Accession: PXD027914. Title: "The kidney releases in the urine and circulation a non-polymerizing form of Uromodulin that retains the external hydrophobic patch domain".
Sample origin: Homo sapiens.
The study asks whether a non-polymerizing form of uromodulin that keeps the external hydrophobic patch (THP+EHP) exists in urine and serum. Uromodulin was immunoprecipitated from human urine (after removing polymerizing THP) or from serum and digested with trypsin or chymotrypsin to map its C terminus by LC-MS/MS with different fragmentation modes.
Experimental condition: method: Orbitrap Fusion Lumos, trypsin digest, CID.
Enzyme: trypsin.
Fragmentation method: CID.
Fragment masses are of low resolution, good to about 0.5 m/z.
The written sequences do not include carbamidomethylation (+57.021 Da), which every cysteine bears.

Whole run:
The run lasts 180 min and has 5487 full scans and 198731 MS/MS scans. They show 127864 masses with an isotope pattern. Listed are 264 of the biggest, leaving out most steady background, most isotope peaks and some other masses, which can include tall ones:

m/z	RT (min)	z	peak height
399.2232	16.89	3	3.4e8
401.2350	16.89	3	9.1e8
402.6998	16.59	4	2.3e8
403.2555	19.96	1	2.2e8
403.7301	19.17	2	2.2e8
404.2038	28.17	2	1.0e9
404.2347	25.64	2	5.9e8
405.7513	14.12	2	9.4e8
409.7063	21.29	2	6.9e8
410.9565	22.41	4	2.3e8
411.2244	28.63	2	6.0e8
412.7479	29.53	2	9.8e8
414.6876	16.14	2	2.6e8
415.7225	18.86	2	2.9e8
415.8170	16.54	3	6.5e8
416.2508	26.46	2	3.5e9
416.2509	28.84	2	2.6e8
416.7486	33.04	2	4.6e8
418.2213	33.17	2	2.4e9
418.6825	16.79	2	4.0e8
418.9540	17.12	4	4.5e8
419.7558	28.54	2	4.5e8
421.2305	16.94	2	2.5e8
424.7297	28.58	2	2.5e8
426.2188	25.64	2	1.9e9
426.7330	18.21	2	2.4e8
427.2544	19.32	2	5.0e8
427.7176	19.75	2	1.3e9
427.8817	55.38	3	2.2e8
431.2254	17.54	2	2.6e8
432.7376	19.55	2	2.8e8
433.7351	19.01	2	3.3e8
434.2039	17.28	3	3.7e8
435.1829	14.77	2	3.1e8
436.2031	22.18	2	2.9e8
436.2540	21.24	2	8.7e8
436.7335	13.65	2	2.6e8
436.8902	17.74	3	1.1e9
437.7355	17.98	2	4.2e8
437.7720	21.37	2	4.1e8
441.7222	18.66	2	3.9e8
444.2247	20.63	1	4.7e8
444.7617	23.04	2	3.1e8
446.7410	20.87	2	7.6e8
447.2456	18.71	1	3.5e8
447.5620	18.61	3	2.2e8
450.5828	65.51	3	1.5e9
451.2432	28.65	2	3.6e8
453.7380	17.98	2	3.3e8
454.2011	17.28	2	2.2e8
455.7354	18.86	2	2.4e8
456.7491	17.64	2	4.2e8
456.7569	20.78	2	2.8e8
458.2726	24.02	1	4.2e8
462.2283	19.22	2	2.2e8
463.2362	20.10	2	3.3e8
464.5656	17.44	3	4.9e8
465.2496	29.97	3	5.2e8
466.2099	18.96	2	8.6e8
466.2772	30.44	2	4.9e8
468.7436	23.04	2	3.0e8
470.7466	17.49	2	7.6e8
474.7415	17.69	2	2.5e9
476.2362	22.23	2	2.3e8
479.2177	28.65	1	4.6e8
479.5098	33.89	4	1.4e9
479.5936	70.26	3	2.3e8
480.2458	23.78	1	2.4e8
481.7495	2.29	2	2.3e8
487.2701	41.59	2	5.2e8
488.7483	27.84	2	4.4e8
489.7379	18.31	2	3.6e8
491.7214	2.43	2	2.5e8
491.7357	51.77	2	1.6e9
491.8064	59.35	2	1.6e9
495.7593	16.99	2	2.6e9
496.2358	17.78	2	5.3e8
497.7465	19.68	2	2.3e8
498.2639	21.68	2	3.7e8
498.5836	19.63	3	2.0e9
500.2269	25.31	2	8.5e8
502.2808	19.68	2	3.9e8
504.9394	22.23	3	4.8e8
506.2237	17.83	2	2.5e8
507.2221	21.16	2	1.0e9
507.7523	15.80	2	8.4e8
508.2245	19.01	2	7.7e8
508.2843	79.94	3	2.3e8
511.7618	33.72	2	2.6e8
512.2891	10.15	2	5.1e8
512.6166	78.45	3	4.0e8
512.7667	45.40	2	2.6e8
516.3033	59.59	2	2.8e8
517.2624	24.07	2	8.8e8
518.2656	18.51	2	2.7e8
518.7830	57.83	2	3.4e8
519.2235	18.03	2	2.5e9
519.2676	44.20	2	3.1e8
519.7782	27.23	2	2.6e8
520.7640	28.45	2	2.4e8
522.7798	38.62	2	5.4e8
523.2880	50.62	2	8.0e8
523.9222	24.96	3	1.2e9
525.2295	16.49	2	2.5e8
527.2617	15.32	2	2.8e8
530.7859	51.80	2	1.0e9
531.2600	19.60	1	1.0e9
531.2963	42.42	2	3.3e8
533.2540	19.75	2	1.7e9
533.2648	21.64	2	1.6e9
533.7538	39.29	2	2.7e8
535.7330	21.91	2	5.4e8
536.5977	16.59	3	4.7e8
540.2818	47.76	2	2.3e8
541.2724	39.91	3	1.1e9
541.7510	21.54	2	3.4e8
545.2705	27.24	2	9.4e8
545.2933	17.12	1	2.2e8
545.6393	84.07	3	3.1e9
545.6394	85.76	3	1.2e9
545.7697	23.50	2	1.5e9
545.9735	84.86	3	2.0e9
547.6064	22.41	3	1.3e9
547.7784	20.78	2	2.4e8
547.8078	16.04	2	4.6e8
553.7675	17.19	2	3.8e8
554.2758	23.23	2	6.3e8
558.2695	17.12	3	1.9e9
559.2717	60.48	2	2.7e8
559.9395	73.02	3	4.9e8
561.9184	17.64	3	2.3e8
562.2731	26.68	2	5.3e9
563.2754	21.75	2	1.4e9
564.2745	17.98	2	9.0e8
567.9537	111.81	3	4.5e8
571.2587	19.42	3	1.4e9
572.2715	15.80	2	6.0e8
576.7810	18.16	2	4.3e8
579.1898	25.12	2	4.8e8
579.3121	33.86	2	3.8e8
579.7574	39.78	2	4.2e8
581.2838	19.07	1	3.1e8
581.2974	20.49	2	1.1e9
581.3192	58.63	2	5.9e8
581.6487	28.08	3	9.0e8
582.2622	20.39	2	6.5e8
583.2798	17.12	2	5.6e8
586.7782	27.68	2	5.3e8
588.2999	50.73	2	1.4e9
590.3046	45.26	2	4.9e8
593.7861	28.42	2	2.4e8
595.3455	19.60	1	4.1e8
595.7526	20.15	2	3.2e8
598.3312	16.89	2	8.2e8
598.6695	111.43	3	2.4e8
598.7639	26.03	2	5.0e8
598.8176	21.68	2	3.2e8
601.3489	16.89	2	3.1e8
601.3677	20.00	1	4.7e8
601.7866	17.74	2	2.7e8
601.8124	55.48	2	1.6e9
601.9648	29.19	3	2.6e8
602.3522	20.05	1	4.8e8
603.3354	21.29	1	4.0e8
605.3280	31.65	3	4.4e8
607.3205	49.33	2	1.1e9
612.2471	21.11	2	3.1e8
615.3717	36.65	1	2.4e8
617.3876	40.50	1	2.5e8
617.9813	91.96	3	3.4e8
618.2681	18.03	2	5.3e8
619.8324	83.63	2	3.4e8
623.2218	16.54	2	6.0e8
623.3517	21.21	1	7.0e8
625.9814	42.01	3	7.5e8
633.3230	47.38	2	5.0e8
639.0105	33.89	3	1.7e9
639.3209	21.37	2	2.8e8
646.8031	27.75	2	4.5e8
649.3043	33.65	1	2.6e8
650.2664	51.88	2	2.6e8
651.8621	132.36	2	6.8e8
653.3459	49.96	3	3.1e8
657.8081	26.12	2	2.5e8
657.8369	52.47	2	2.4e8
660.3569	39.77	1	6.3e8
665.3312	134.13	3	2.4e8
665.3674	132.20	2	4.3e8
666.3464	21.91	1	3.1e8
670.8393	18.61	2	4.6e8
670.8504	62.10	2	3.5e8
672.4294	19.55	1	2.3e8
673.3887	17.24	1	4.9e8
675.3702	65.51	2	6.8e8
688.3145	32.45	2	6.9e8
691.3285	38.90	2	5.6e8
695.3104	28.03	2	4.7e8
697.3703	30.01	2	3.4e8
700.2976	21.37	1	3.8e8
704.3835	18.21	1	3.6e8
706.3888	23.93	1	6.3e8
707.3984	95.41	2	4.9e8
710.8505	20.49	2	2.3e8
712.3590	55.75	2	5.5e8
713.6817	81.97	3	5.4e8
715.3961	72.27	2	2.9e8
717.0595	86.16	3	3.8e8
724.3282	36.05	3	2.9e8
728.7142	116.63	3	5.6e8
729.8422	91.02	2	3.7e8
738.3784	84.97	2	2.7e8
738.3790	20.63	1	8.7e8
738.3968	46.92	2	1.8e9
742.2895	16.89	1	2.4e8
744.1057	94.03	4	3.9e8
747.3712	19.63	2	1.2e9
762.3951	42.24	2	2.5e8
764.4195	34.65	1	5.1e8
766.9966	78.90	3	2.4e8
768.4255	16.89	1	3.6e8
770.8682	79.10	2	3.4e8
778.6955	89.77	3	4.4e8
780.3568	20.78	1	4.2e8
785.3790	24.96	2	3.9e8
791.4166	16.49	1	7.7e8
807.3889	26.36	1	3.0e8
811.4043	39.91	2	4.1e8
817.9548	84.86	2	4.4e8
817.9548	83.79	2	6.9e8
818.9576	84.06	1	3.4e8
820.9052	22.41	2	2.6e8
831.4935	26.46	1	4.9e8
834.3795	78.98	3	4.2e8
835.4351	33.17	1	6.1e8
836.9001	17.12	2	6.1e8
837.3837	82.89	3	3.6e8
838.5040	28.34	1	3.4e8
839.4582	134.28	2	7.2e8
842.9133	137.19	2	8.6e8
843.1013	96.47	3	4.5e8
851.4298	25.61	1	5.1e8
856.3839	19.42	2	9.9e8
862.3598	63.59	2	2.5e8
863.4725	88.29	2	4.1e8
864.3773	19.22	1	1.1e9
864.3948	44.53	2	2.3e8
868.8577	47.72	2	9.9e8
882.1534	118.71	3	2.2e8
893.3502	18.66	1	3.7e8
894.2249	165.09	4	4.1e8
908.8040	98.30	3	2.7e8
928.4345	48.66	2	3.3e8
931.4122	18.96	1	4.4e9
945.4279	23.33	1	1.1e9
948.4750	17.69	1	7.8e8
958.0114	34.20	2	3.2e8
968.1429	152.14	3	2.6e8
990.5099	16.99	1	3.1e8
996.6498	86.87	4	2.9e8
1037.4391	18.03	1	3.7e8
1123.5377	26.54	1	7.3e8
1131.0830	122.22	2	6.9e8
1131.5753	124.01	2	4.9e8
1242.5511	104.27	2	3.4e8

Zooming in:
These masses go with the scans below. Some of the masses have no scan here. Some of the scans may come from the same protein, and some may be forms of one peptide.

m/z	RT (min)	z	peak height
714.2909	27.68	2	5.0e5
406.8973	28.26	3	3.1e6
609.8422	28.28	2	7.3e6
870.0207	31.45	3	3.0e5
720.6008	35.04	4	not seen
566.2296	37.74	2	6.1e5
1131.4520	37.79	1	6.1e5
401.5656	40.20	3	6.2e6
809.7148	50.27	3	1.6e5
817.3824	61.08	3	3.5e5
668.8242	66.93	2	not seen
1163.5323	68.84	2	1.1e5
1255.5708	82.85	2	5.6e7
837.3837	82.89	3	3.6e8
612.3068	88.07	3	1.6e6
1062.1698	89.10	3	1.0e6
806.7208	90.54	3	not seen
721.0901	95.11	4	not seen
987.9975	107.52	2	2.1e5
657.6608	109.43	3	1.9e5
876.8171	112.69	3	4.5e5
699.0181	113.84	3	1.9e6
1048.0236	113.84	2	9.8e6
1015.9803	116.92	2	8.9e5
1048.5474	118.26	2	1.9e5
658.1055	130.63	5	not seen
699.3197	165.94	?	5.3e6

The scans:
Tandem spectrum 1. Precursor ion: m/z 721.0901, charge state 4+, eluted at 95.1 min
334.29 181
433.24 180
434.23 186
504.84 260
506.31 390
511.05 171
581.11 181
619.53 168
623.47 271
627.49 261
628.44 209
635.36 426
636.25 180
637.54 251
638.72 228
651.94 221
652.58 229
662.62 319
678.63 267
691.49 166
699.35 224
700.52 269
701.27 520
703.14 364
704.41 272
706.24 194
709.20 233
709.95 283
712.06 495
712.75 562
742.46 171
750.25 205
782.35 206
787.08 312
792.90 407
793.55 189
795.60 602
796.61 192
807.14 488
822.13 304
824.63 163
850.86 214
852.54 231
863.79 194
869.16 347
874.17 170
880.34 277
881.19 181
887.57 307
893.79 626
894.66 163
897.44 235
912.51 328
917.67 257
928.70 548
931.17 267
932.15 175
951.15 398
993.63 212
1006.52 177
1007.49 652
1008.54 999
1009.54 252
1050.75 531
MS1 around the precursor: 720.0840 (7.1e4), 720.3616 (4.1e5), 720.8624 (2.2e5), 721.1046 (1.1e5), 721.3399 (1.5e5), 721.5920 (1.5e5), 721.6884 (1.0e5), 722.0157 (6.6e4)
Matches:
1. LEKEIETYHN(+0.98)LLEGGQEDFESSGAGK (prob. 70%)
2. LEKEIETYHNLLEGGQ(+0.98)EDFESSGAGK (prob. 20%)
Localization is not certain.
Protein: Keratin, type I cytoskeletal 9 (KRT9, P35527) (or a close relative), a common contaminant
Interpreted peaks (top candidate):
| m/z | ion |
|---|---|
| 506.31 | y6 |
| 635.36 | y7 |
| 636.25 | y7 13C |
| 662.62 | b17^3 |
| 699.35 | y14^2 |
| 742.46 | b6 |
| 782.35 | y8 |
| 792.90 | b20^3 |
| 893.79 | b24^3 |
| 897.44 | y9 |
| 912.51 | b25^3 |
| 928.70 | b16^2 |
| 1006.52 | b8 |
| 1050.75 | b18^2 |

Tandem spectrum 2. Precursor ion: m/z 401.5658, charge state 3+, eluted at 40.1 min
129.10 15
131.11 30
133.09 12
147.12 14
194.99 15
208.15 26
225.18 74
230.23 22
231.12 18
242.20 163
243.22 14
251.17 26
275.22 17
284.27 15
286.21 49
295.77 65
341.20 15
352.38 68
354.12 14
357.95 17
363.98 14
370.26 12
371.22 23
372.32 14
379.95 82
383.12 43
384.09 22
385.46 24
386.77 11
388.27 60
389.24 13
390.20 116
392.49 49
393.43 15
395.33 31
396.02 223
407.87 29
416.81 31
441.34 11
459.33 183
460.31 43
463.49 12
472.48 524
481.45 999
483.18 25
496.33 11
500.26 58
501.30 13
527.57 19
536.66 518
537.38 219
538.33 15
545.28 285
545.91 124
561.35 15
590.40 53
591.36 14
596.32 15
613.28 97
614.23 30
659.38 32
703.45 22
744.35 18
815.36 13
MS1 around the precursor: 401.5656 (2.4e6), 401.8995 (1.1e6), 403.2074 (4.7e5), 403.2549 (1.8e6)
Matches:
1. LQEELMALKK (prob. 99%)
Protein: Keratin, type I cytoskeletal 9 (KRT9, P35527) (or a close relative), a common contaminant
Interpreted peaks:
| m/z | ion |
|---|---|
| 225.18 | b2-NH3 |
| 230.23 | y4^2 |
| 242.20 | b2 |
| 295.77 | y5^2 |
| 352.38 | y6^2 |
| 371.22 | b3 |
| 388.27 | y3 |
| 389.24 | y3 13C |
| 416.81 | y7^2 |
| 459.33 | y4 |
| 460.31 | y4 13C |
| 472.48 | y8-H2O^2 |
| 481.45 | y8^2 |
| 483.18 | b4-NH3 |
| 500.26 | b4 |
| 501.30 | b4 13C |
| 545.28 | y9^2 |
| 590.40 | y5 |
| 591.36 | y5 13C |
| 613.28 | b5 |
| 614.23 | b5 13C |
| 703.45 | y6 |

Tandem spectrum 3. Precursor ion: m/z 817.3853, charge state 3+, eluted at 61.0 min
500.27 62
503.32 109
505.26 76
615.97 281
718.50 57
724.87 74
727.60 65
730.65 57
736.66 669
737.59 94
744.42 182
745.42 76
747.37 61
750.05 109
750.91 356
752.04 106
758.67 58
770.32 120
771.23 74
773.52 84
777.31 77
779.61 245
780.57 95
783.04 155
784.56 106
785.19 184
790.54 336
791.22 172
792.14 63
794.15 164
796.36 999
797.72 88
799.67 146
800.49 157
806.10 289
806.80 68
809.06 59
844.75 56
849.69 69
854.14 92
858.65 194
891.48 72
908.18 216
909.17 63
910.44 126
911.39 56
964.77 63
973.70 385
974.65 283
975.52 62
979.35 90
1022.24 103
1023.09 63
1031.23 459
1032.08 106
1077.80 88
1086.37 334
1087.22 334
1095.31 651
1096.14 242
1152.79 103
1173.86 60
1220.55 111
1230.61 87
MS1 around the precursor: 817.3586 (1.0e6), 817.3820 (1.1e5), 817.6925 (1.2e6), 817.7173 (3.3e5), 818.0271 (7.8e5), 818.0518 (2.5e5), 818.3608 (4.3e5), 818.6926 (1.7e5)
Matches:
1. VCKDM(+15.99)NLTLEPEIM(+15.99)PAATDNR (prob. 90%)
Protein: Aminoacylase-1 (ACY1, Q03154)
Interpreted peaks:
| m/z | ion |
|---|---|
| 503.32 | b4 |
| 505.26 | y4 |
| 615.97 | y11^2 |
| 736.66 | y13^2 |
| 744.42 | y7 |
| 745.42 | y7 13C |
| 747.37 | b6-NH3 |
| 784.56 | y20^3 |
| 854.14 | b14^2 |
| 891.48 | y8 |
| 973.70 | b17^2 |
| 1220.55 | b10 |
| 1230.61 | y11 |

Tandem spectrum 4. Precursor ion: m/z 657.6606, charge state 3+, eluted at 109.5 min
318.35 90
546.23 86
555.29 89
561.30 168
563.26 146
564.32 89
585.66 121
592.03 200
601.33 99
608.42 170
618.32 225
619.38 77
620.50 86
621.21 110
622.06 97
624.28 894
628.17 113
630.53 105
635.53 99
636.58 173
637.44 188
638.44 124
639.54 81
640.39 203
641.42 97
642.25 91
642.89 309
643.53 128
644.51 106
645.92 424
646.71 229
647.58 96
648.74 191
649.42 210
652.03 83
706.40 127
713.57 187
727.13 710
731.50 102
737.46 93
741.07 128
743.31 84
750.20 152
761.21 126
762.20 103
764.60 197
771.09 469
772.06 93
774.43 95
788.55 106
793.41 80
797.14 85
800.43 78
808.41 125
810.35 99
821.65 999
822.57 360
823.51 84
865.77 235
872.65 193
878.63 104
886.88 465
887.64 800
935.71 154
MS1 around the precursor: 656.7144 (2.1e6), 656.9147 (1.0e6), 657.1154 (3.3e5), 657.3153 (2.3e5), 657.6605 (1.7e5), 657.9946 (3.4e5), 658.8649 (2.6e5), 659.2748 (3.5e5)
Matches:
1. TPMTN(+0.98)SSIQFLDNAFRK (prob. 70%)
2. TPMTNSSIQ(+0.98)FLDNAFRK (prob. 5%)
3. other (prob. 25%)
Localization is not certain.
Protein: N-acetylglucosamine-6-sulfatase (GNS, P15586), if the peptide is right
Interpreted peaks (top candidate):
| m/z | ion |
|---|---|
| 546.23 | b5 |
| 624.28 | y16^3 |
| 635.53 | y5 |
| 713.57 | y12^2 |
| 750.20 | y6 |
| 771.09 | y13^2 |
| 821.65 | y14^2 |
| 886.88 | y15^2 |
| 935.71 | y16^2 |

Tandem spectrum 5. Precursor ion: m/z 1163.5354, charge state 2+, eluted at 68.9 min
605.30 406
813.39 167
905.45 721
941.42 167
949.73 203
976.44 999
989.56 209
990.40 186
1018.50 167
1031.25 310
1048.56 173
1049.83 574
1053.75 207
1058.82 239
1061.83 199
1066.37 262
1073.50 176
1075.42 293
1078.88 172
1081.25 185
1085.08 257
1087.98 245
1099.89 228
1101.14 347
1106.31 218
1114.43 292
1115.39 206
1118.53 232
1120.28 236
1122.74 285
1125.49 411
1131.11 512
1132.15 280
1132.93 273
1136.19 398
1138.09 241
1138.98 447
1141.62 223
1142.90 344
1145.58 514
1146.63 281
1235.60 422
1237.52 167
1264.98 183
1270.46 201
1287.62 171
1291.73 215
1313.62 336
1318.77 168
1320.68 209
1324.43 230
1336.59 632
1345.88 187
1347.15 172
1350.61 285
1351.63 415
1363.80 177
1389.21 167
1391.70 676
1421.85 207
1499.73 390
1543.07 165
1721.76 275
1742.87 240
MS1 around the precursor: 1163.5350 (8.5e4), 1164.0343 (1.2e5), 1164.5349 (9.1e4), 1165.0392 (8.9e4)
Matches:
1. VQLQDGGEYTCVASNVAGTN(+0.98)NK (prob. 45%)
2. VQLQDGGEYTCVASNVAGTNN(+0.98)K (prob. 40%)
3. other (prob. 15%)
Localization is not certain.
Protein: Hemicentin-1 (HMCN1, Q96RW7)
Interpreted peaks (top candidate):
| m/z | ion |
|---|---|
| 605.30 | y6 |
| 905.45 | y9 |
| 976.44 | y10 |
| 1049.83 | y20^2 |
| 1073.50 | b10-H2O |
| 1075.42 | y11 |
| 1235.60 | y12 |
| 1336.59 | y13 |
| 1350.61 | b12 |
| 1499.73 | y14 |
| 1721.76 | b16 |
| 1742.87 | y17 |

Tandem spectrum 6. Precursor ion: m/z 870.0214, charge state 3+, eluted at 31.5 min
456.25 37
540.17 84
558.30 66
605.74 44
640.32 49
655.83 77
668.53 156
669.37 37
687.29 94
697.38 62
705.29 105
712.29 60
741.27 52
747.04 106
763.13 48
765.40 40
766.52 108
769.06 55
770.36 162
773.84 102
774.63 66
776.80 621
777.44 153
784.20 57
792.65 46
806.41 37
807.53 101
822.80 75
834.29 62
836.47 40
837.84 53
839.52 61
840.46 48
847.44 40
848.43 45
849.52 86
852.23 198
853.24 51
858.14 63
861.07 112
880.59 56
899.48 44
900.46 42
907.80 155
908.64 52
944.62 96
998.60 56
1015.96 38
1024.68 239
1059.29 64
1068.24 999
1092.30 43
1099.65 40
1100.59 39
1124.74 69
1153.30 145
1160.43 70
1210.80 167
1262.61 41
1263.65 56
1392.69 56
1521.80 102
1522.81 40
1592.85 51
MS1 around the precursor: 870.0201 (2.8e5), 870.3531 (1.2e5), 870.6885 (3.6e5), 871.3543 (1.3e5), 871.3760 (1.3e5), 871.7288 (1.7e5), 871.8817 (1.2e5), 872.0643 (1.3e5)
Matches:
1. TSDGLSCQDINECQESSPCHQR (prob. 99%)
Protein: Hemicentin-1 (HMCN1, Q96RW7)
Interpreted peaks:
| m/z | ion |
|---|---|
| 456.25 | b5-H2O |
| 697.38 | y5 |
| 766.52 | y12^2 |
| 807.53 | y20^3 |
| 822.80 | y13^2 |
| 849.52 | b8 |
| 880.59 | y14^2 |
| 944.62 | y15^2 |
| 1024.68 | y16^2 |
| 1068.24 | y17^2 |
| 1124.74 | y18^2 |
| 1153.30 | y19^2 or b20^2 |
| 1210.80 | y20^2 |

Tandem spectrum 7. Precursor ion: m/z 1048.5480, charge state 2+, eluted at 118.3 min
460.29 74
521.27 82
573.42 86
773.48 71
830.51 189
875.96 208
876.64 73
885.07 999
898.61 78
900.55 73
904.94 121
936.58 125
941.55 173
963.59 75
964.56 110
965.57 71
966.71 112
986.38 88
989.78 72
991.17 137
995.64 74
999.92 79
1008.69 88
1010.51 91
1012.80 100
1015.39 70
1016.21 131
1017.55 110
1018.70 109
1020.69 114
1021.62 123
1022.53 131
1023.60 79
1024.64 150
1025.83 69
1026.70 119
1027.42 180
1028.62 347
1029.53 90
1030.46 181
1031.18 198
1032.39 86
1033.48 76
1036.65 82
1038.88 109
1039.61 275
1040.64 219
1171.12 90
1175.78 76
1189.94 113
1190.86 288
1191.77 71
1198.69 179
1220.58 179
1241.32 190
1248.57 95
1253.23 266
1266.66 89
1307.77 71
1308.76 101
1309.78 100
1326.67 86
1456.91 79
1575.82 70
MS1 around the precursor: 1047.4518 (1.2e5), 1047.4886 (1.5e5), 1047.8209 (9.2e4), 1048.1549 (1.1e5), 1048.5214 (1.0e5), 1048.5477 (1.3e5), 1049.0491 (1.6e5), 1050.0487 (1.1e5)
Matches:
1. VDIPCNAQGTPLPVITWSK (prob. 90%)
Protein: Hemicentin-1 (HMCN1, Q96RW7)
Interpreted peaks:
| m/z | ion |
|---|---|
| 521.27 | y4 |
| 830.51 | y7 |
| 885.07 | y16^2 |
| 898.61 | b8 |
| 941.55 | y17^2 |
| 1022.53 | y9-H2O |
| 1028.62 | a10 |
| 1198.69 | y11 |
| 1248.57 | b12-H2O |
| 1266.66 | b12 |
| 1308.76 | y12-H2O |
| 1309.78 | y12-H2O 13C |
| 1326.67 | y12 |
| 1575.82 | b15 |

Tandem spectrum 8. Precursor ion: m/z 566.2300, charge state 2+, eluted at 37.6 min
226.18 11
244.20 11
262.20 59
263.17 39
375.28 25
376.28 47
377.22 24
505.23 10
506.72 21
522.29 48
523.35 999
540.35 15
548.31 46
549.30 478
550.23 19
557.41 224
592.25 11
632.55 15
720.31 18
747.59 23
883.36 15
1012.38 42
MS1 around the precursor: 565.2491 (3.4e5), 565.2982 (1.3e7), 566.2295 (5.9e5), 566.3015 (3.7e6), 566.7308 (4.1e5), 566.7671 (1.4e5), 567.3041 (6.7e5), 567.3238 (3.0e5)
Matches:
1. SDLEM(+15.99)QYET (prob. 99%)
Protein: Keratin, type I cytoskeletal 9 (KRT9, P35527) (or a close relative), a common contaminant
Interpreted peaks:
| m/z | ion |
|---|---|
| 522.29 | y4-H2O |
| 557.41 | prec-H2O^2 |
| 592.25 | b5 |
| 720.31 | b6 |
| 883.36 | b7 |
| 1012.38 | b8 |

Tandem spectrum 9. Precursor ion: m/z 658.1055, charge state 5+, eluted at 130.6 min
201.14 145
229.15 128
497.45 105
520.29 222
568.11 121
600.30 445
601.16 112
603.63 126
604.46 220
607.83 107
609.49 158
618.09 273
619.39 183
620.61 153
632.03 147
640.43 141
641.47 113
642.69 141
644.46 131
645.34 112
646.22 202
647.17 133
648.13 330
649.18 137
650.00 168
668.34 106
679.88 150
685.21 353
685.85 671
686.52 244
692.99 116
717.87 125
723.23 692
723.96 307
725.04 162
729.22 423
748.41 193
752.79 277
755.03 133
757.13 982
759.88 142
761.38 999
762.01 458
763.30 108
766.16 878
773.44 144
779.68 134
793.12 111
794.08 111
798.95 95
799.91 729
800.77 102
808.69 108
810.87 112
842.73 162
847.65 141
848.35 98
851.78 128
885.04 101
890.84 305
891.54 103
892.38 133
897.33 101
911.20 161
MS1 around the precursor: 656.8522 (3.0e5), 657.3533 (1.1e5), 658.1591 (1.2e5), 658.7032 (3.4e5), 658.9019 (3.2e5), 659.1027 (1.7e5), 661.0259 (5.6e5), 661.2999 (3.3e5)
Matches:
1. DIENQYETQITQIEHEVSSSGQEVQSSAK, carrying a sodium ion in place of a proton (+21.982 Da) at an undetermined site (prob. 40%)
2. other (prob. 60%)
Protein: Keratin, type I cytoskeletal 9 (KRT9, P35527) (or a close relative), a common contaminant, if the peptide is right
Interpreted peaks:
| m/z | ion |
|---|---|
| 201.14 | a2 or y2-NH3 |
| 229.15 | b2 |
| 520.29 | y5 |
| 600.30 | b5 |
| 601.16 | b5 13C |
| 619.39 | y6 |
| 685.21 | y19^3 |
| 723.23 | y14^2 |
| 748.41 | y7 |
| 763.30 | b6 |
| 892.38 | b7 |

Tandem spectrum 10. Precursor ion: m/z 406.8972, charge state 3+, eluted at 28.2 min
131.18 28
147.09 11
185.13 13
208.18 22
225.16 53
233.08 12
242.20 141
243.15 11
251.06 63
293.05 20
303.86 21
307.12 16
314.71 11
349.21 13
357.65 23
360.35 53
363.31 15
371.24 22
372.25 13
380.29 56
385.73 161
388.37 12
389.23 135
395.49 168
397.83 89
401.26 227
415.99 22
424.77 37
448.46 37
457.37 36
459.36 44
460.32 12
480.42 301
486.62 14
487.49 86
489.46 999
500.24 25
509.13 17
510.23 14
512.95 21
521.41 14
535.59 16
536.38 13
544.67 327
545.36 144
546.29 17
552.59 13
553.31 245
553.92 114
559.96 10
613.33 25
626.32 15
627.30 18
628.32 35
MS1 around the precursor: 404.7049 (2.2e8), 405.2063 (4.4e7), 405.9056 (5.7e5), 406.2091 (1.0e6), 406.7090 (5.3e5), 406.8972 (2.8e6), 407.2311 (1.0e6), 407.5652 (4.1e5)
Compared with scan 2, the neutral mass is about 15.99 Da heavier. Recurring here: that scan's b2, b4, b5 and y4. Shifted by that mass, divided by the ion's charge: that scan's y5^2 to 303.86, y6^2 to 360.35, y7^2 to 424.77, y8^2 to 489.46, y9^2 to 553.31.
Matches:
1. LQEELM(+15.99)ALKK (prob. 99%)
Protein: Keratin, type I cytoskeletal 9 (KRT9, P35527) (or a close relative), a common contaminant
Interpreted peaks:
| m/z | ion |
|---|---|
| 225.16 | b2-NH3 |
| 242.20 | b2 |
| 303.86 | y5^2 |
| 360.35 | y6^2 |
| 401.26 | prec-H2O^3 |
| 424.77 | y7^2 |
| 459.36 | y4 |
| 460.32 | y4 13C |
| 480.42 | y8-H2O^2 |
| 489.46 | y8^2 |
| 500.24 | b4 |
| 553.31 | y9^2 |
| 613.33 | b5 |

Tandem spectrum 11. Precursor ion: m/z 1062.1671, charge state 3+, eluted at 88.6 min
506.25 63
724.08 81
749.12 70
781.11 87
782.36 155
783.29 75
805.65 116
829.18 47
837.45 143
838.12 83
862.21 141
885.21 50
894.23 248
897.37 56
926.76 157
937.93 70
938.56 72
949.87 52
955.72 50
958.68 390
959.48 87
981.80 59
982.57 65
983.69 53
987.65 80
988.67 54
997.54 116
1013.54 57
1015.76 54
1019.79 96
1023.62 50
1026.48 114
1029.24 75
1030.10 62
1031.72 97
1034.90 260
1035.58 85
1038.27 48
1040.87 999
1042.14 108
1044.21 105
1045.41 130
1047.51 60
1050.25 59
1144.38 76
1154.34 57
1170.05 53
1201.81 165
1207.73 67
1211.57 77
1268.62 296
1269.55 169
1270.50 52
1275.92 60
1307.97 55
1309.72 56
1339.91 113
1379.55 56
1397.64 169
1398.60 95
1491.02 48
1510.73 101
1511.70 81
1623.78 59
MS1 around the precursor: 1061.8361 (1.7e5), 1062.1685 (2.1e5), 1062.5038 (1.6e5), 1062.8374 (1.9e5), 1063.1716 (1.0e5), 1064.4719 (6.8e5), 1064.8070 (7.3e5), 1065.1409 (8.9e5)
Matches:
1. M(+15.99)RLEKEIETYHNLLEGGQEDFESSGAGK picked at isotope +1 (prob. 60%)
2. M(+15.99)RLEKEIETYHN(+0.98)LLEGGQEDFESSGAGK (prob. 25%)
3. other (prob. 15%)
The 1 Da shift has two readings: isotope or deamidation.
Protein: Keratin, type I cytoskeletal 9 (KRT9, P35527) (or a close relative), a common contaminant
Interpreted peaks (top candidate):
| m/z | ion |
|---|---|
| 506.25 | y6 |
| 724.08 | b11^2 |
| 781.11 | b12^2 |
| 782.36 | y8 |
| 783.29 | y8 13C |
| 837.45 | b13^2 or y23^3 |
| 894.23 | b14^2 |
| 897.37 | y9 |
| 937.93 | y18^2 |
| 958.68 | b15^2 |
| 1015.76 | b17^2 |
| 1019.79 | y19^2 |
| 1026.48 | y10 |
| 1144.38 | b19^2 |
| 1201.81 | b20^2 |
| 1211.57 | y12 |
| 1268.62 | y13 |
| 1269.55 | y13 13C |
| 1309.72 | b10 |
| 1339.91 | b22^2 |
| 1397.64 | y14 |
| 1398.60 | y14 13C |
| 1491.02 | b26^2 |
| 1510.73 | y15 |
| 1511.70 | y15 13C |
| 1623.78 | y16 |

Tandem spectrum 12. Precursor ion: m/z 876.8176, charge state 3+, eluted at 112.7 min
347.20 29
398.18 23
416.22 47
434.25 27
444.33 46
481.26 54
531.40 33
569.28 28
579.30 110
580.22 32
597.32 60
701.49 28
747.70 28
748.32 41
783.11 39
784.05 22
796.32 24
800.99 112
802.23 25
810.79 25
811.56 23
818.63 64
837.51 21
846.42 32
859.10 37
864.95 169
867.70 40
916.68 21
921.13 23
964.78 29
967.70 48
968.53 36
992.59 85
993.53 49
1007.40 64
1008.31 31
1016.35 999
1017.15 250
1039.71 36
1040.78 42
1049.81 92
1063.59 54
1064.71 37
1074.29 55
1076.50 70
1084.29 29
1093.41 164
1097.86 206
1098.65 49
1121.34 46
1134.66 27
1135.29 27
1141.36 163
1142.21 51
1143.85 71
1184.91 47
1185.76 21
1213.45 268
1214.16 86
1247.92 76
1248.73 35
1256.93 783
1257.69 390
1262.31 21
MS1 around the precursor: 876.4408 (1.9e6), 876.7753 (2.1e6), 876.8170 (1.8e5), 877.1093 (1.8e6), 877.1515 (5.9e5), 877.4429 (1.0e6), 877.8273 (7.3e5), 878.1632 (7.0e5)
Matches: no reliable match

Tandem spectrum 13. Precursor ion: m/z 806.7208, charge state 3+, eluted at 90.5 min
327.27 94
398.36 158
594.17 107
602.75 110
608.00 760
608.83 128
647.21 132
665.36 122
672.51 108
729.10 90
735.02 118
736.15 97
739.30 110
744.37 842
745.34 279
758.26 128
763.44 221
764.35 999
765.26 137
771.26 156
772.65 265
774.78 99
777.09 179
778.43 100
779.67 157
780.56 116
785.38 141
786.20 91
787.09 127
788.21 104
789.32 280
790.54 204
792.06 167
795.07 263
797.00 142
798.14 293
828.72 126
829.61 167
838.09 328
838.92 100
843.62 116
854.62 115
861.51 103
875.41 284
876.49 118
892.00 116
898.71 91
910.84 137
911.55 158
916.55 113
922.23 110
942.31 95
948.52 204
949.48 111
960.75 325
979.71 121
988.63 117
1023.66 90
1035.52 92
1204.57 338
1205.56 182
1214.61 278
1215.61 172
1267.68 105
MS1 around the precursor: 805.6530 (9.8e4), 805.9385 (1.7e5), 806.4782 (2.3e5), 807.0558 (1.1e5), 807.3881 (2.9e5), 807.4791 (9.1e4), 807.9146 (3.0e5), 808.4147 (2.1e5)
Matches:
1. VCKDMNLTLEPEIMPAATDNR (prob. 90%)
Protein: Aminoacylase-1 (ACY1, Q03154)
Interpreted peaks:
| m/z | ion |
|---|---|
| 602.75 | b10^2 |
| 608.00 | y11^2 |
| 647.21 | y6 |
| 672.51 | y12^2 |
| 729.10 | y13^2 |
| 744.37 | y7 |
| 745.34 | y7 13C |
| 772.65 | b13^2 |
| 779.67 | y14^2 |
| 838.09 | b14^2 |
| 861.51 | b7 |
| 875.41 | y8 |
| 876.49 | y8 13C |
| 922.23 | b16^2 |
| 988.63 | y9 |
| 1204.57 | b10 |
| 1205.56 | b10 13C |
| 1214.61 | y11 |
| 1215.61 | y11 13C |

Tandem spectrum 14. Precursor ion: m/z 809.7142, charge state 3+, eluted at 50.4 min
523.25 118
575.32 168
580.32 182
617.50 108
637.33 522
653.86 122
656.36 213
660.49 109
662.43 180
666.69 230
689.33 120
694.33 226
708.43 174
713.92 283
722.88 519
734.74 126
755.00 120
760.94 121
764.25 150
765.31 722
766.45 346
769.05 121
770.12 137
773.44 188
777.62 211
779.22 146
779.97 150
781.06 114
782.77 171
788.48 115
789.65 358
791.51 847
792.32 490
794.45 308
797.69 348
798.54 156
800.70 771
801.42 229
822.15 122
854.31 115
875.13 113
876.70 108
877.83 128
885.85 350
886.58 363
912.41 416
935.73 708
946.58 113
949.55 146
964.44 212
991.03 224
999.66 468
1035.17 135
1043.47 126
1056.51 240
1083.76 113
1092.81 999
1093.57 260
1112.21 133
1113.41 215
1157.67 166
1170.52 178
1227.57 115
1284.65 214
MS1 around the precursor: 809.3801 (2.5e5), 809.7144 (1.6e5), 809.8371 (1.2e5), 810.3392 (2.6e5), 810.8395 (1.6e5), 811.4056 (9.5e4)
Matches:
1. IEDAQVQDTGRYTCEATNVAGK picked at isotope +1 (prob. 99%)
Protein: Hemicentin-1 (HMCN1, Q96RW7)
Interpreted peaks:
| m/z | ion |
|---|---|
| 656.36 | b6 |
| 660.49 | y7 |
| 713.92 | y13^2 |
| 764.25 | y14^2 |
| 789.65 | y8 |
| 822.15 | y15^2 |
| 885.85 | y16^2 |
| 935.73 | y17^2 |
| 949.55 | y9 |
| 999.66 | y18^2 |
| 1035.17 | y19^2 |
| 1092.81 | y20^2 |
| 1112.21 | b20^2 |

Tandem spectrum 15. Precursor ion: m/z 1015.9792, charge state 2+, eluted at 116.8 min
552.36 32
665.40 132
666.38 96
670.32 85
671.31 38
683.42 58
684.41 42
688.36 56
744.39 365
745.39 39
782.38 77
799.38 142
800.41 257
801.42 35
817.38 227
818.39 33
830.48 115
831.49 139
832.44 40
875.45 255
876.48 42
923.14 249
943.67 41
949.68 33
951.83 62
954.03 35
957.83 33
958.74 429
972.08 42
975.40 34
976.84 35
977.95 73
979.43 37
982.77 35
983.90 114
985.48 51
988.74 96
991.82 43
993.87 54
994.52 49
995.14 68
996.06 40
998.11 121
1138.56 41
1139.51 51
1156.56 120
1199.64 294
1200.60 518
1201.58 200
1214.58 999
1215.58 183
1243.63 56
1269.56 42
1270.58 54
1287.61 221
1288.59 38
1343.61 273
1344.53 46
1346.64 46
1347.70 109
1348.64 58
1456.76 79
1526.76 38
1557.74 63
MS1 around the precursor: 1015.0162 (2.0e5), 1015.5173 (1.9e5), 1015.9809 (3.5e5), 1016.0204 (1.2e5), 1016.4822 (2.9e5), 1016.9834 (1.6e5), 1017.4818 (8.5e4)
Against scan 13, the neutral mass is about 387.20 Da lighter. Recurring here: scan 13's y7, y8 and y11. Shifted by that mass: scan 13's b10 to 817.38 (b7 here).
Matches:
1. DMNLTLEPEIMPAATDNR (prob. 99%)
Protein: Aminoacylase-1 (ACY1, Q03154)
Interpreted peaks:
| m/z | ion |
|---|---|
| 670.32 | b6-H2O |
| 688.36 | b6 |
| 744.39 | y7 |
| 745.39 | y7 13C |
| 799.38 | b7-H2O |
| 800.41 | b7-NH3 |
| 801.42 | b7-NH3 13C |
| 817.38 | b7 |
| 818.39 | b7 13C |
| 875.45 | y8 |
| 876.48 | y8 13C |
| 958.74 | y17^2 |
| 1138.56 | b10-H2O |
| 1139.51 | b10-NH3 |
| 1156.56 | b10 |
| 1214.58 | y11 |
| 1215.58 | y11 13C |
| 1269.56 | b11-H2O |
| 1270.58 | b11-NH3 |
| 1287.61 | b11 |
| 1288.59 | b11 13C |
| 1343.61 | y12 |
| 1344.53 | y12 13C |
| 1456.76 | y13 |
| 1526.76 | b14 |
| 1557.74 | y14 |

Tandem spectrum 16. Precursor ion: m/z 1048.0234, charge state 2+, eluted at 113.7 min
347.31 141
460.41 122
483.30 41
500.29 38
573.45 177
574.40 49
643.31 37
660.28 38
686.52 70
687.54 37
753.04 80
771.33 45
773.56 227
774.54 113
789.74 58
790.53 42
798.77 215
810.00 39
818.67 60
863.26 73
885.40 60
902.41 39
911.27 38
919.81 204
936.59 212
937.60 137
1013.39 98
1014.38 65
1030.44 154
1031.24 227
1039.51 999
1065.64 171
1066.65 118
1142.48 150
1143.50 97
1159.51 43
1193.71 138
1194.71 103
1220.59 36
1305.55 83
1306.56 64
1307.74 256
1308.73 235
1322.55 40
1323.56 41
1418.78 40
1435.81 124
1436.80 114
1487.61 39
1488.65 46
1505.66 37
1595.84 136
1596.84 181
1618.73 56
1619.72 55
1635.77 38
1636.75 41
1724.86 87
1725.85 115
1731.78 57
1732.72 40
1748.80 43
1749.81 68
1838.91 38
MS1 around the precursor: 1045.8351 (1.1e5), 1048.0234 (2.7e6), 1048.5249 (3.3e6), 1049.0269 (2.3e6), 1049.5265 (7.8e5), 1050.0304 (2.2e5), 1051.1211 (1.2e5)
Matches:
1. QEIECQNQEYSLLLSIK (prob. 99%)
Protein: Keratin, type I cytoskeletal 9 (KRT9, P35527) (or a close relative), a common contaminant
Interpreted peaks:
| m/z | ion |
|---|---|
| 347.31 | y3 |
| 460.41 | y4 |
| 483.30 | b4-NH3 |
| 500.29 | b4 |
| 573.45 | y5 |
| 574.40 | y5 13C |
| 643.31 | b5-NH3 |
| 660.28 | b5 |
| 686.52 | y6 |
| 687.54 | y6 13C |
| 771.33 | b6-NH3 |
| 773.56 | y7 |
| 774.54 | y7 13C |
| 798.77 | y13^2 |
| 885.40 | b7-NH3 |
| 902.41 | b7 |
| 919.81 | y15^2 |
| 936.59 | y8 |
| 937.60 | y8 13C |
| 1013.39 | b8-NH3 |
| 1014.38 | b8-NH3 13C |
| 1030.44 | b8 |
| 1039.51 | prec-H2O^2 |
| 1065.64 | y9 |
| 1066.65 | y9 13C |
| 1142.48 | b9-NH3 |
| 1143.50 | b9-NH3 13C |
| 1159.51 | b9 |
| 1193.71 | y10 |
| 1194.71 | y10 13C |
| 1305.55 | b10-NH3 |
| 1306.56 | b10-NH3 13C |
| 1307.74 | y11 |
| 1308.73 | y11 13C |
| 1322.55 | b10 |
| 1323.56 | b10 13C |
| 1418.78 | y12-NH3 |
| 1435.81 | y12 |
| 1436.80 | y12 13C |
| 1505.66 | b12-NH3 |
| 1595.84 | y13 |
| 1618.73 | b13-NH3 |
| 1619.72 | b13-NH3 13C |
| 1635.77 | b13 |
| 1636.75 | b13 13C |
| 1724.86 | y14 |
| 1725.85 | y14 13C |
| 1731.78 | b14-NH3 |
| 1732.72 | b14-NH3 13C |
| 1748.80 | b14 |

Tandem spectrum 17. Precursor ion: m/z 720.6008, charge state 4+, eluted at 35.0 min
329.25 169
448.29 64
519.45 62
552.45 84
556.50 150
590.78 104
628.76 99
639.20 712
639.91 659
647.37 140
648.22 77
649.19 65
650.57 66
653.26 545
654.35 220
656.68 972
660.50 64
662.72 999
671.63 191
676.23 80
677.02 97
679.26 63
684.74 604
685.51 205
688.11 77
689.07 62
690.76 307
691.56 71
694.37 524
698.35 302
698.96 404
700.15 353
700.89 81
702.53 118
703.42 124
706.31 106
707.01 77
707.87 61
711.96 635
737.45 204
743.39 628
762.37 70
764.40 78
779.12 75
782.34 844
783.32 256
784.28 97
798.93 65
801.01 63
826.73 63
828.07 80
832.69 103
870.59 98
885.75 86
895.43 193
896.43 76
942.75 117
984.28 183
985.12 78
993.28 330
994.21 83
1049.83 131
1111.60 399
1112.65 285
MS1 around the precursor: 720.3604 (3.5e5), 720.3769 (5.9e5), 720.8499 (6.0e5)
Matches:
1. ASILTGKYPHNHHVVNN(+0.98)TLEGN(+0.98)CSSK (prob. 35%)
2. ASILTGKYPHNHHVVN(+0.98)NTLEGN(+0.98)CSSK (prob. 35%)
3. ASILTGKYPHN(+0.98)HHVVNNTLEGN(+0.98)CSSK (prob. 20%)
Localization is not certain.
Protein: N-acetylglucosamine-6-sulfatase (GNS, P15586)
Interpreted peaks (top candidate):
| m/z | ion |
|---|---|
| 448.29 | y8^2 |
| 552.45 | b15^3 |
| 556.50 | y10^2 |
| 628.76 | b17^3 |
| 653.26 | y6 |
| 654.35 | y6 13C |
| 660.50 | b12^2 |
| 662.72 | b18^3 or y12^2 |
| 703.42 | y13-H2O^2 |
| 743.39 | b20^3 |
| 764.40 | y7-H2O |
| 782.34 | y7 |
| 783.32 | y7 13C |
| 828.07 | b15^2 |
| 832.69 | y22^3 |
| 895.43 | y8 |
| 896.43 | y8 13C |
| 942.75 | b17^2 |
| 984.28 | b18-H2O^2 |
| 993.28 | b18^2 |
| 1049.83 | b19^2 |
| 1111.60 | y10 |
| 1112.65 | y10 13C |

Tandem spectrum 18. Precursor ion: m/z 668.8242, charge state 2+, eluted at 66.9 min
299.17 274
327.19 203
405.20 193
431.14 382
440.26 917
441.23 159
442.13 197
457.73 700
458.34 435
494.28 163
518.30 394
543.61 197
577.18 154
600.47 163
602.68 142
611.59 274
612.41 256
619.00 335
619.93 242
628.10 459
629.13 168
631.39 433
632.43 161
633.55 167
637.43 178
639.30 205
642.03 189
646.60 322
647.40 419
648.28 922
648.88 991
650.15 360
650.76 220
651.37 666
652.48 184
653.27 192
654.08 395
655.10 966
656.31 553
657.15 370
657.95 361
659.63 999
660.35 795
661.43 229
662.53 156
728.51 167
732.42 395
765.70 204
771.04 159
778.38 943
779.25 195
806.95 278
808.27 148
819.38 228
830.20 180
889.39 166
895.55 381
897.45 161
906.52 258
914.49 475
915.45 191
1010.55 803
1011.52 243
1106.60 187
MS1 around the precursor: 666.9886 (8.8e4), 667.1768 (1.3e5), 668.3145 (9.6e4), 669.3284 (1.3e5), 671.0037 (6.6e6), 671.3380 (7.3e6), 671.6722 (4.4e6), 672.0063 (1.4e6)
Matches:
1. YYN(+0.98)YTLSINGK (prob. 99%)
Protein: N-acetylglucosamine-6-sulfatase (GNS, P15586)
Interpreted peaks:
| m/z | ion |
|---|---|
| 299.17 | a2 |
| 327.19 | b2 |
| 431.14 | y4 |
| 442.13 | b3 |
| 518.30 | y5 |
| 577.18 | a4 |
| 631.39 | y6 |
| 632.43 | y6 13C |
| 659.63 | prec-H2O^2 |
| 732.42 | y7 |
| 819.38 | b6 |
| 889.39 | b7-NH3 |
| 895.55 | y8 |
| 906.52 | b7 |
| 1010.55 | y9 |
| 1011.52 | y9 13C |

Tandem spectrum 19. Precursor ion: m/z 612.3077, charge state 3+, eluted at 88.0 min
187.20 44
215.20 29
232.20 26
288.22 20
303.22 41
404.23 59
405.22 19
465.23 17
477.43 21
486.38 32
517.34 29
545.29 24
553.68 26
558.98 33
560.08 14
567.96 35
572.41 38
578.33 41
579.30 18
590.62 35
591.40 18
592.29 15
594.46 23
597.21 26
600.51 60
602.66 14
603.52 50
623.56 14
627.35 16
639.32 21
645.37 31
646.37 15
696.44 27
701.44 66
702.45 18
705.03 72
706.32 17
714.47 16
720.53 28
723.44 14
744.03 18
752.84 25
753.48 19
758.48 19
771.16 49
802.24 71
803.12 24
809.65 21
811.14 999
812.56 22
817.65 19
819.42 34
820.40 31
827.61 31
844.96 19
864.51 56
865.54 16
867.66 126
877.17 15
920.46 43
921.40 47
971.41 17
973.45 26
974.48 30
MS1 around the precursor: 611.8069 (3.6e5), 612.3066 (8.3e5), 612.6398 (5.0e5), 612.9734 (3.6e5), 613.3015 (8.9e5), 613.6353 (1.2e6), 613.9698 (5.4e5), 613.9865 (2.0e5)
Matches: not identified

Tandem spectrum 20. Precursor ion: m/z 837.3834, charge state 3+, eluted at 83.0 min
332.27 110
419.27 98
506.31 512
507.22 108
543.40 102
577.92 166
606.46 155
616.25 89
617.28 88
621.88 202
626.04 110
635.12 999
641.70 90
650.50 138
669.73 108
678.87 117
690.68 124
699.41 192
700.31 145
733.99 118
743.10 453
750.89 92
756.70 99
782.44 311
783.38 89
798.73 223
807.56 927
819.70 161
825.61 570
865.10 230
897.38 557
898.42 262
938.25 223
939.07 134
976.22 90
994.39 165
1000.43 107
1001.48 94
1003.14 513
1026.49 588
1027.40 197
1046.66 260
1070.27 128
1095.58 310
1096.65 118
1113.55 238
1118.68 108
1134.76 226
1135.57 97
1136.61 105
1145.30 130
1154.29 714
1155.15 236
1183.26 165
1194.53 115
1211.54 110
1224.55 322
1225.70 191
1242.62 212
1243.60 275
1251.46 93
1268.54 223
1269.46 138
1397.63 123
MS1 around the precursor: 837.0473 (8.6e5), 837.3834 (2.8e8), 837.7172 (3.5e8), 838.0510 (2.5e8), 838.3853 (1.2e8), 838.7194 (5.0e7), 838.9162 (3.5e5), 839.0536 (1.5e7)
Matches:
1. EIETYHNLLEGGQEDFESSGAGK (prob. 99%)
Protein: Keratin, type I cytoskeletal 9 (KRT9, P35527) (or a close relative), a common contaminant
Interpreted peaks:
| m/z | ion |
|---|---|
| 332.27 | y4 |
| 419.27 | y5 |
| 506.31 | y6 |
| 507.22 | y6 13C |
| 577.92 | y11^2 |
| 606.46 | y12^2 |
| 621.88 | b10^2 |
| 635.12 | y13^2 or y7 |
| 650.50 | b11^2 |
| 678.87 | b12^2 |
| 699.41 | y14^2 |
| 733.99 | b13-H2O^2 |
| 743.10 | b13^2 |
| 782.44 | y8 |
| 783.38 | y8 13C |
| 807.56 | b14^2 |
| 865.10 | b15^2 |
| 897.38 | y9 |
| 898.42 | y9 13C |
| 938.25 | y18^2 or b16^2 |
| 1000.43 | b8 |
| 1003.14 | b17^2 |
| 1026.49 | y10 |
| 1027.40 | y10 13C |
| 1046.66 | b18^2 |
| 1070.27 | y20^2 |
| 1095.58 | b9-H2O |
| 1096.65 | b9-H2O 13C |
| 1113.55 | b9 |
| 1118.68 | b20^2 |
| 1134.76 | y21^2 |
| 1154.29 | b21^2 |
| 1194.53 | y12-NH3 |
| 1211.54 | y12 |
| 1224.55 | b10-H2O |
| 1225.70 | b10-H2O 13C |
| 1242.62 | b10 |
| 1268.54 | y13 |
| 1269.46 | y13 13C |
| 1397.63 | y14 |

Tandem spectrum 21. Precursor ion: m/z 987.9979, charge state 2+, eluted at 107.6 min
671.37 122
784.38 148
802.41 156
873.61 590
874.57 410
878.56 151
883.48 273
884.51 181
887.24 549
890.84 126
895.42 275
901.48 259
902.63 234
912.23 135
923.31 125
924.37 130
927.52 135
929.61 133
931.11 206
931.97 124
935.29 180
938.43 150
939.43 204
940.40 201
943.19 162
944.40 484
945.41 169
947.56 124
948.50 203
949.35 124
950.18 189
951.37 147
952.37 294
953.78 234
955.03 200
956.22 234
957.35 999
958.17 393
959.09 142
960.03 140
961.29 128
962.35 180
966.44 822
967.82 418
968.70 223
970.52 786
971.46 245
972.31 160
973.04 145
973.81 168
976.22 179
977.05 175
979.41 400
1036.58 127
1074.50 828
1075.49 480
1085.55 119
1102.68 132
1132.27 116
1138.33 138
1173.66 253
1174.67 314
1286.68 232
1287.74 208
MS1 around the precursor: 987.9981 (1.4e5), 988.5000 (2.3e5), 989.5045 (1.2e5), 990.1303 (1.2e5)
Matches:
1. MLN(+0.98)ETVLVSNPVQLECK (prob. 75%)
2. other (prob. 25%)
Protein: Hemicentin-1 (HMCN1, Q96RW7), if the peptide is right
Interpreted peaks:
| m/z | ion |
|---|---|
| 671.37 | b6-H2O |
| 784.38 | b7-H2O |
| 802.41 | b7 |
| 873.61 | y7 |
| 874.57 | y7 13C |
| 883.48 | b8-H2O |
| 884.51 | b8-H2O 13C |
| 901.48 | b8 |
| 970.52 | b9-H2O or y8-NH3 |
| 1074.50 | y9 |
| 1075.49 | y9 13C |
| 1085.55 | b10-NH3 |
| 1173.66 | y10 |
| 1286.68 | y11 |
| 1287.74 | y11 13C |

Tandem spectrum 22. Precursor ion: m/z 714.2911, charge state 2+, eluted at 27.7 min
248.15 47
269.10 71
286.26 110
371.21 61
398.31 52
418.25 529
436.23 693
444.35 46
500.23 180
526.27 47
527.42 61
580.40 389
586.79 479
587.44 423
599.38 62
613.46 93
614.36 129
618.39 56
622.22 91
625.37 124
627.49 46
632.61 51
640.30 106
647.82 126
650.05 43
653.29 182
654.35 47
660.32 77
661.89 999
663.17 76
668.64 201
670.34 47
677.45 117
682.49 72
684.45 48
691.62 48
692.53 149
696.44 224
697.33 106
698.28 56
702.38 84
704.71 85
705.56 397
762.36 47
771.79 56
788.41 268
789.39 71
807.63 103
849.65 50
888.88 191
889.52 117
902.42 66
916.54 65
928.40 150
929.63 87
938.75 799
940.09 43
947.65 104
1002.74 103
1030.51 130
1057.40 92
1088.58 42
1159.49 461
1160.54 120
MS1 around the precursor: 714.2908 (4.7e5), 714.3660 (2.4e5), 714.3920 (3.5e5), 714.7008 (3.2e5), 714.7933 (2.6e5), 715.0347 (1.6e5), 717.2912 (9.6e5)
Against scan 16, this peptide measures about 667.46 Da lighter. The peaks in common include that scan's b4, b5, b7, b8 and b9. Shifted by that mass: that scan's y8 to 269.10 (y2 here), y9 to 398.31 (y3 here), y10 to 526.27 (y4 here), y11 to 640.30 (y5 here), y13 to 928.40 (y7 here).
Matches:
1. QEIECQNQEYS (prob. 99%)
Protein: Keratin, type I cytoskeletal 9 (KRT9, P35527) (or a close relative), a common contaminant
Interpreted peaks:
| m/z | ion |
|---|---|
| 269.10 | y2 |
| 371.21 | b3 |
| 398.31 | y3 |
| 500.23 | b4 |
| 526.27 | y4 |
| 622.22 | y5-H2O |
| 640.30 | y5 |
| 660.32 | b5 |
| 705.56 | prec-H2O^2 |
| 788.41 | b6 |
| 789.39 | b6 13C |
| 902.42 | b7 |
| 928.40 | y7 |
| 1030.51 | b8 |
| 1057.40 | y8 |
| 1159.49 | b9 |
| 1160.54 | b9 13C |

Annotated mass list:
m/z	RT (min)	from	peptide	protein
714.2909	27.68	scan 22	QEIECQNQEYS	KRT9 (or a close relative), a contaminant
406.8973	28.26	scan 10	LQEELM(+15.99)ALKK	KRT9 (or a close relative), a contaminant
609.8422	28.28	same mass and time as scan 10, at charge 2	LQEELM(+15.99)ALKK	KRT9 (or a close relative), a contaminant
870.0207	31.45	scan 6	TSDGLSCQDINECQESSPCHQR	HMCN1
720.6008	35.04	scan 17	ASILTGKYPHNHHVVNN(+0.98)TLEGN(+0.98)CSSK (site uncertain)	GNS
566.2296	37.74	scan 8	SDLEM(+15.99)QYET	KRT9 (or a close relative), a contaminant
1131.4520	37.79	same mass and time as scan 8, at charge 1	SDLEM(+15.99)QYET	KRT9 (or a close relative), a contaminant
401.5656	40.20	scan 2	LQEELMALKK	KRT9 (or a close relative), a contaminant
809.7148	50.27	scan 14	IEDAQVQDTGRYTCEATNVAGK picked at isotope +1	HMCN1
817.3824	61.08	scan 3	VCKDM(+15.99)NLTLEPEIM(+15.99)PAATDNR	ACY1
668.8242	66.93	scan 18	YYN(+0.98)YTLSINGK	GNS
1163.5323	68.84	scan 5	VQLQDGGEYTCVASNVAGTN(+0.98)NK (site uncertain)	HMCN1
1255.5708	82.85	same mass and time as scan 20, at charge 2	EIETYHNLLEGGQEDFESSGAGK	KRT9 (or a close relative), a contaminant
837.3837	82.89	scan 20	EIETYHNLLEGGQEDFESSGAGK	KRT9 (or a close relative), a contaminant
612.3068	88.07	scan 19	unknown	-
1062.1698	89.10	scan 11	M(+15.99)RLEKEIETYHNLLEGGQEDFESSGAGK picked at isotope +1 (uncertain)	KRT9 (or a close relative), a contaminant
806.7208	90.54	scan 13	VCKDMNLTLEPEIMPAATDNR	ACY1
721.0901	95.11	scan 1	LEKEIETYHN(+0.98)LLEGGQEDFESSGAGK (site uncertain)	KRT9 (or a close relative), a contaminant
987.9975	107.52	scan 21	MLN(+0.98)ETVLVSNPVQLECK (uncertain)	HMCN1, if the peptide is right
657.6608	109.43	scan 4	TPMTN(+0.98)SSIQFLDNAFRK (uncertain)	GNS, if the peptide is right
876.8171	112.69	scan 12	unknown	-
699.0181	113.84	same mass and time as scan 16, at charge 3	QEIECQNQEYSLLLSIK	KRT9 (or a close relative), a contaminant
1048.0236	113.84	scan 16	QEIECQNQEYSLLLSIK	KRT9 (or a close relative), a contaminant
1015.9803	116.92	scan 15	DMNLTLEPEIMPAATDNR	ACY1
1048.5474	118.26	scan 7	VDIPCNAQGTPLPVITWSK	HMCN1
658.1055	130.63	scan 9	DIENQYETQITQIEHEVSSSGQEVQSSAK with a sodium ion in place of a proton (+21.982 Da); the site is not settled (only a guess)	KRT9 (or a close relative), a contaminant, if the peptide is right
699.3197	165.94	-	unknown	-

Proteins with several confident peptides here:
- Scans 1, 2, 8, 10, 11, 16, 20 and 22: 7 peptides of Keratin, type I cytoskeletal 9 (KRT9, P35527), a common contaminant. These scans cover residues 272-290 and 428-472 of its 623 residues. Scan 9 may belong here too.
- Scans 3, 13 and 15: 2 peptides of Aminoacylase-1 (ACY1, Q03154). These scans cover residues 330-350 of its 408 residues.
- Scans 5, 6, 7 and 14: 4 peptides of Hemicentin-1 (HMCN1, Q96RW7). These scans cover residues 950-971, 1188-1206, 2161-2182 and 5184-5205 of its 5635 residues. Scan 21 may belong here too.
- Scans 17 and 18: 2 peptides of N-acetylglucosamine-6-sulfatase (GNS, P15586). These scans cover residues 96-121 and 181-191 of its 552 residues. Scan 4 may belong here too.